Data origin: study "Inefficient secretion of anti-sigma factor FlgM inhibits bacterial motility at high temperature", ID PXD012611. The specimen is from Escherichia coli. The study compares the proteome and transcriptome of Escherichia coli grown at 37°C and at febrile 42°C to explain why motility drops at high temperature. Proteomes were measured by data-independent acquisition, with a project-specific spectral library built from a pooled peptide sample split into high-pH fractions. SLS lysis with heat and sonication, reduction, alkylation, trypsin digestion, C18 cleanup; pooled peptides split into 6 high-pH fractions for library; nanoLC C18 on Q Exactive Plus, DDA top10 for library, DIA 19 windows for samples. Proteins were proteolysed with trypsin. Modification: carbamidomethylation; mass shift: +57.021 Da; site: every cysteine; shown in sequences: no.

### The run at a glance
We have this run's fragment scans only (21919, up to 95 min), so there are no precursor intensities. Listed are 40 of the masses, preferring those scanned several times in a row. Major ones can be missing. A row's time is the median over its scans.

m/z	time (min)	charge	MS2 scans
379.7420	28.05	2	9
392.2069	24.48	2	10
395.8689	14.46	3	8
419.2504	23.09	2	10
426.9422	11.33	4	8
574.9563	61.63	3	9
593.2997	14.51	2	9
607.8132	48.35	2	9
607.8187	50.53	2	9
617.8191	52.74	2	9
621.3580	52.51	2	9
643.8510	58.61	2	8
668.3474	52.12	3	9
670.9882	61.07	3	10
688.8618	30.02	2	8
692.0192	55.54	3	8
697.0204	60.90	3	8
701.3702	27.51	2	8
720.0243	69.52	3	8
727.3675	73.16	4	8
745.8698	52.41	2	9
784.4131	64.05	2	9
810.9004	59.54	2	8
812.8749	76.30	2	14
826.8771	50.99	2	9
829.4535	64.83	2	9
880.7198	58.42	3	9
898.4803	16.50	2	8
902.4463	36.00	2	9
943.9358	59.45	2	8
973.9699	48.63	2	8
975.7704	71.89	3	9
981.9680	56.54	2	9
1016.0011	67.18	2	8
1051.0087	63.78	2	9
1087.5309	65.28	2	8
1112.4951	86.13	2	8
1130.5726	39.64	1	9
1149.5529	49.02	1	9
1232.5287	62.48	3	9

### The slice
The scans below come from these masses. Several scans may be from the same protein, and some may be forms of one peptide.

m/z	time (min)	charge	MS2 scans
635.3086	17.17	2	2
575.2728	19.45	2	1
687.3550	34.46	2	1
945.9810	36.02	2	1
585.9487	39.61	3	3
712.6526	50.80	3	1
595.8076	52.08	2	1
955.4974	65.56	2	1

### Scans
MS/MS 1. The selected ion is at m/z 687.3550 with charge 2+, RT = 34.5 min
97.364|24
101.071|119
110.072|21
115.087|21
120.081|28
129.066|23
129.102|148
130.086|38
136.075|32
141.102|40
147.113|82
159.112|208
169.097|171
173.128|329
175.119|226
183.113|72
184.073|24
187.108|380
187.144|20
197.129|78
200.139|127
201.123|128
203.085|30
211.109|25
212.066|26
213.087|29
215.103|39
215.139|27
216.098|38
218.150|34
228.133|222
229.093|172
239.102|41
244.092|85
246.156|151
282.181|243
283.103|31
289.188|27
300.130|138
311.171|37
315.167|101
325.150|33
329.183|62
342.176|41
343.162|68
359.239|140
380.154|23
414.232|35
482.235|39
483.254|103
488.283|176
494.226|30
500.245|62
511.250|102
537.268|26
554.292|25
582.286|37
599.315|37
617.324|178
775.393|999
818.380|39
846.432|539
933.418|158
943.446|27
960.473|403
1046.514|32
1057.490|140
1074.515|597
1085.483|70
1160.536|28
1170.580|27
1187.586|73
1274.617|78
Peak labels: 159.11 a2+ | 169.10 b2-H2O+ | 173.13 int. SI-CO | 175.12 y1+ | 183.11 int. SI-H2O | 187.11 b2+ | 200.14 int. IN-CO | 201.12 int. SI | 228.13 int. IN | 229.09 int. NN | 246.16 y2+ | 282.18 b3-H2O+ | 300.13 int. NNA | 315.17 int. SIN | 342.18 int. INN | 359.24 y3+ | 414.23 b4+ | 488.28 y4+ | 511.25 b5-NH3+ | 582.29 b6-NH3+ | 599.32 b6+ | 617.32 y5+ | 775.39 y7+ | 846.43 y8+ | 943.45 y9-NH3+ | 960.47 y9+ | 1057.49 y10-NH3+ | 1074.52 y10+ | 1170.58 y11-NH3+
Proposed sequence: VSINNASAEELAR (prob. 0.99)
Protein: Uncharacterized protein YbaV (ybaV, P0AAR8)

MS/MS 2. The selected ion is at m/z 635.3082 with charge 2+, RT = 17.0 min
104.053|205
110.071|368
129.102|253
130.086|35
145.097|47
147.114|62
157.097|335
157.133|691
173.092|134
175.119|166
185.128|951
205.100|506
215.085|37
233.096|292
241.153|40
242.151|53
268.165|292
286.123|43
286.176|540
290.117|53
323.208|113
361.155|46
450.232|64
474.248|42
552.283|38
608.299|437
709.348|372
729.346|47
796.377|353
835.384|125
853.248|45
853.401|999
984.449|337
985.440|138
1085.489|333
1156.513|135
Peak labels: 104.05 imm M | 145.10 int. AT-CO | 157.13 a2+ | 173.09 int. AT | 175.12 y1+ | 185.13 b2+ | 205.10 int. TM-CO | 215.09 int. TM-H2O | 233.10 int. TM | 268.17 b3-H2O+ | 286.18 b3+ | 290.12 int. TMG | 361.16 int. ATMG | 450.23 y4+ | 608.30 y6+ | 709.35 y7+ | 796.38 y8+ | 835.38 y9-H2O+ | 853.40 y9+ | 984.45 y10+ | 1085.49 y11+
Proposed sequence: IATMGSTGTSSTR (prob. 0.99)
Protein: Murein hydrolase activator NlpD (nlpD, P0ADA3)

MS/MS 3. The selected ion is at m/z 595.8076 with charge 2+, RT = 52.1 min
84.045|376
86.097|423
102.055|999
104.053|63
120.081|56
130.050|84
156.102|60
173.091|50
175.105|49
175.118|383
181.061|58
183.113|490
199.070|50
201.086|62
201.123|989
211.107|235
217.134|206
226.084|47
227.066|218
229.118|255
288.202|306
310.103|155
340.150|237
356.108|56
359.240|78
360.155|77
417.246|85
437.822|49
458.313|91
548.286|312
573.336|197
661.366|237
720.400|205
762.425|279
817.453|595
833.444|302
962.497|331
Peak labels: 84.05 imm E-H2O | 86.10 imm L/I | 102.06 a1+ | 104.05 imm M | 173.09 int. AT | 175.12 y1+ | 201.09 int. EA | 201.12 a2+ | 211.11 b2-H2O+ | 229.12 b2+ | 288.20 y2+ | 340.15 b3-H2O+ | 417.25 y3+ | 548.29 y4+ | 661.37 y5+ | 762.43 y6+ | 833.44 y7+ | 962.50 y8+
Proposed sequence: EVEATLMELR (prob. 0.99)
Protein: Macrolide export protein MacA (macA, P75830)

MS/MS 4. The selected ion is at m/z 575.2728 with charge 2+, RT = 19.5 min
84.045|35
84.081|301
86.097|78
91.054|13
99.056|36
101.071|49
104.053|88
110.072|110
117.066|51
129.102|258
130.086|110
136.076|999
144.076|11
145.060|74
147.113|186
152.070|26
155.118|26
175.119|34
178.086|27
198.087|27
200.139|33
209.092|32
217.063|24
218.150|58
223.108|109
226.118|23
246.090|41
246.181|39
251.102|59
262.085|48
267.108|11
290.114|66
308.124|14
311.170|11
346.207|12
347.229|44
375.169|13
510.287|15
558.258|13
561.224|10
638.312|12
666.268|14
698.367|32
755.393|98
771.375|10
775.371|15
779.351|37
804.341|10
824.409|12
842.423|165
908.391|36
Peak labels: 84.08 imm K-NH3 | 117.07 a2+ | 129.10 y1-H2O+ | 130.09 y1-NH3+ | 136.08 imm Y | 145.06 b2+ | 147.11 y1+ | 223.11 int. SY-CO | 246.18 y2+ | 251.10 int. SY | 290.11 b3-H2O+ | 308.12 b3+ | 347.23 y3+ | 510.29 y4+ | 698.37 y6+ | 755.39 y7+ | 824.41 y8-H2O+ | 842.42 y8+
Proposed sequence: GSYSGSTYTVK (prob. 0.99)
Protein: Murein hydrolase activator NlpD (nlpD, P0ADA3)

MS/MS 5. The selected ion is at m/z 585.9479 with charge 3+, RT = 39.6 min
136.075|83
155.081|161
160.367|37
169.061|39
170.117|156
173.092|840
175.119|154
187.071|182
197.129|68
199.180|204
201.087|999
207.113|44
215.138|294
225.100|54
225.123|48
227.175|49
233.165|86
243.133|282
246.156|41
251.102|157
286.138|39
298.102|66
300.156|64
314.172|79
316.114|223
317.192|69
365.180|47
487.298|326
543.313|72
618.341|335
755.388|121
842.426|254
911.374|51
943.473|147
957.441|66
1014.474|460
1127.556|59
Peak labels: 169.06 int. EG-H2O | 173.09 a2+ | 175.12 y1+ | 187.07 int. EG | 201.09 b2+ | 215.14 int. EI-CO | 225.10 int. SH | 225.12 int. EI-H2O | 243.13 int. EI | 246.16 y2+ | 286.14 int. IGD | 298.10 int. EGE-H2O | 300.16 int. IEG | 314.17 b3+ | 316.11 int. EGE | 317.19 y3+ | 487.30 y5+ | 618.34 y6+ | 755.39 y7+ | 842.43 y8+ | 957.44 y9+ | 1014.47 y10+ | 1127.56 y11+
Proposed sequence: AEIEGEIGDSHMGLAAR (prob. 0.99)
Protein: Protein RecA (recA, P0A7G8)

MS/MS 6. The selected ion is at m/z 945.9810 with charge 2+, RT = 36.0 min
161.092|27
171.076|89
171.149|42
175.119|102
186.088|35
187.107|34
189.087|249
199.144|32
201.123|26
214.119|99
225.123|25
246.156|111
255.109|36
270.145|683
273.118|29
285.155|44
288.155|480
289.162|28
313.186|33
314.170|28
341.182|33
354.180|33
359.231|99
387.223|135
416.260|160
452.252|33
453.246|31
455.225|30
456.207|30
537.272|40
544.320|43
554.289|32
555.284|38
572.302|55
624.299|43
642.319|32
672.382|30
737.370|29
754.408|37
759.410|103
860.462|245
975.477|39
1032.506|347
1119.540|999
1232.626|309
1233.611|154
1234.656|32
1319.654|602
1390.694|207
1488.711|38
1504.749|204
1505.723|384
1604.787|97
Peak labels: 161.09 a2+ | 171.08 b2-H2O+ | 171.15 int. VV-CO | 175.12 y1+ | 186.09 int. NA | 187.11 int. SV | 189.09 b2+ | 199.14 int. VV | 201.12 int. SI | 214.12 int. VN | 246.16 y2+ | 255.11 int. NAS-H2O | 270.15 b3-H2O+ | 273.12 int. NAS | 285.16 int. VNA | 288.16 b3+ | 313.19 int. VVN | 359.23 a4+ | 387.22 b4+ | 416.26 y4+ | 544.32 y5+ | 554.29 b6-H2O+ | 555.28 b6-NH3+ | 572.30 b6+ | 672.38 y6+ | 754.41 b8-H2O+ | 759.41 y7+ | 860.46 y8+ | 975.48 y9+ | 1032.51 y10+ | 1119.54 y11+ | 1232.63 y12+ | 1319.65 y13+ | 1390.69 y14+ | 1504.75 y15+
Proposed sequence: TSVVNASISGDTSQQGLAR (prob. 0.99)
Protein: Thioesterase 1/protease 1/lysophospholipase L1 (tesA, P0ADA1)

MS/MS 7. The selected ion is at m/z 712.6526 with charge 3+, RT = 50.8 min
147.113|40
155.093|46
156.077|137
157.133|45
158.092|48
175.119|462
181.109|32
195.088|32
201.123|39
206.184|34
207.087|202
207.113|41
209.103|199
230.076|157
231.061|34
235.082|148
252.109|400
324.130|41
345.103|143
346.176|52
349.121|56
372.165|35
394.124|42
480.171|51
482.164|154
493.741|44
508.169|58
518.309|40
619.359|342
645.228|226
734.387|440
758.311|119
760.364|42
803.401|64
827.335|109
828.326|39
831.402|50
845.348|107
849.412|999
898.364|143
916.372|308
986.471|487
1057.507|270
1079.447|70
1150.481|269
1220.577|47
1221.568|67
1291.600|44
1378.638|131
Peak labels: 158.09 y1-NH3+ | 175.12 y1+ | 181.11 int. AH-CO | 201.12 int. LS | 209.10 int. AH | 230.08 int. ND | 231.06 int. DD | 235.08 b2-NH3+ | 252.11 b2+ | 324.13 int. AHN(deam) | 345.10 int. NDD | 349.12 b3-H2O+ | 372.17 int. YAH | 394.12 int. DDY | 482.16 b4+ | 493.74 y8++ | 508.17 int. NDDY | 518.31 y4+ | 619.36 y5+ | 645.23 b5+ | 734.39 y6+ | 758.31 b6+ | 827.34 b7-H2O+ | 828.33 b7-NH3+ | 831.40 y7-H2O+ | 845.35 b7+ | 849.41 y7+ | 898.36 b8-H2O+ | 916.37 b8+ | 986.47 y8+ | 1057.51 y9+ | 1079.45 b9+ | 1150.48 b10+ | 1220.58 y10+ | 1291.60 y11+ | 1378.64 y12+
Proposed sequence: HNDDYLSAYAHN(deam)DTMLVR (prob. 0.99)
Protein: Murein hydrolase activator NlpD (nlpD, P0ADA3)

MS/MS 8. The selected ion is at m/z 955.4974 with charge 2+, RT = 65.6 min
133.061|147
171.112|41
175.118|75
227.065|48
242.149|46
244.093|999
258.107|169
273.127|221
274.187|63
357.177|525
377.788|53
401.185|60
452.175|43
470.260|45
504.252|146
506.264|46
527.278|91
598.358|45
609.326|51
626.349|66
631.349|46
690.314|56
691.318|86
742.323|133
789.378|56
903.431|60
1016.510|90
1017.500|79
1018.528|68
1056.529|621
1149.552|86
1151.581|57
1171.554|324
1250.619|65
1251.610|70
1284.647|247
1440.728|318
Peak labels: 171.11 int. LG | 227.07 b2-NH3+ | 242.15 int. QL | 244.09 b2+ | 258.11 int. EQ | 357.18 b3+ | 470.26 b4+ | 527.28 b5+ | 598.36 a6+ | 609.33 b6-NH3+ | 626.35 b6+ | 1056.53 y9+ | 1171.55 y10+ | 1284.65 y11+ | 1440.73 y13+
Proposed sequence: DQLLGVIDPEQAENQIK (prob. 0.99)
Protein: Macrolide export protein MacA (macA, P75830)

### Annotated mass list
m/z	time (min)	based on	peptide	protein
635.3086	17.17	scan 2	IATMGSTGTSSTR	nlpD
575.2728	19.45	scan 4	GSYSGSTYTVK	nlpD
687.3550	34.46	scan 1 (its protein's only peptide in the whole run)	VSINNASAEELAR	ybaV (rests on one peptide)
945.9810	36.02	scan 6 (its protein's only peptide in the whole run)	TSVVNASISGDTSQQGLAR	tesA (rests on one peptide)
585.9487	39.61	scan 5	AEIEGEIGDSHMGLAAR	recA
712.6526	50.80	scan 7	HNDDYLSAYAHN(deam)DTMLVR	nlpD
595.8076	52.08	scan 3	EVEATLMELR	macA
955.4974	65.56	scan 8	DQLLGVIDPEQAENQIK	macA

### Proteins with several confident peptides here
- Scans 2, 4 and 7: 3 peptides of Murein hydrolase activator NlpD (nlpD, P0ADA3). These scans cover residues 116-126, 318-335 and 346-358 of its 379 residues.
- Scans 3 and 8: 2 peptides of Macrolide export protein MacA (macA, P75830). These scans cover residues 86-112 of its 371 residues.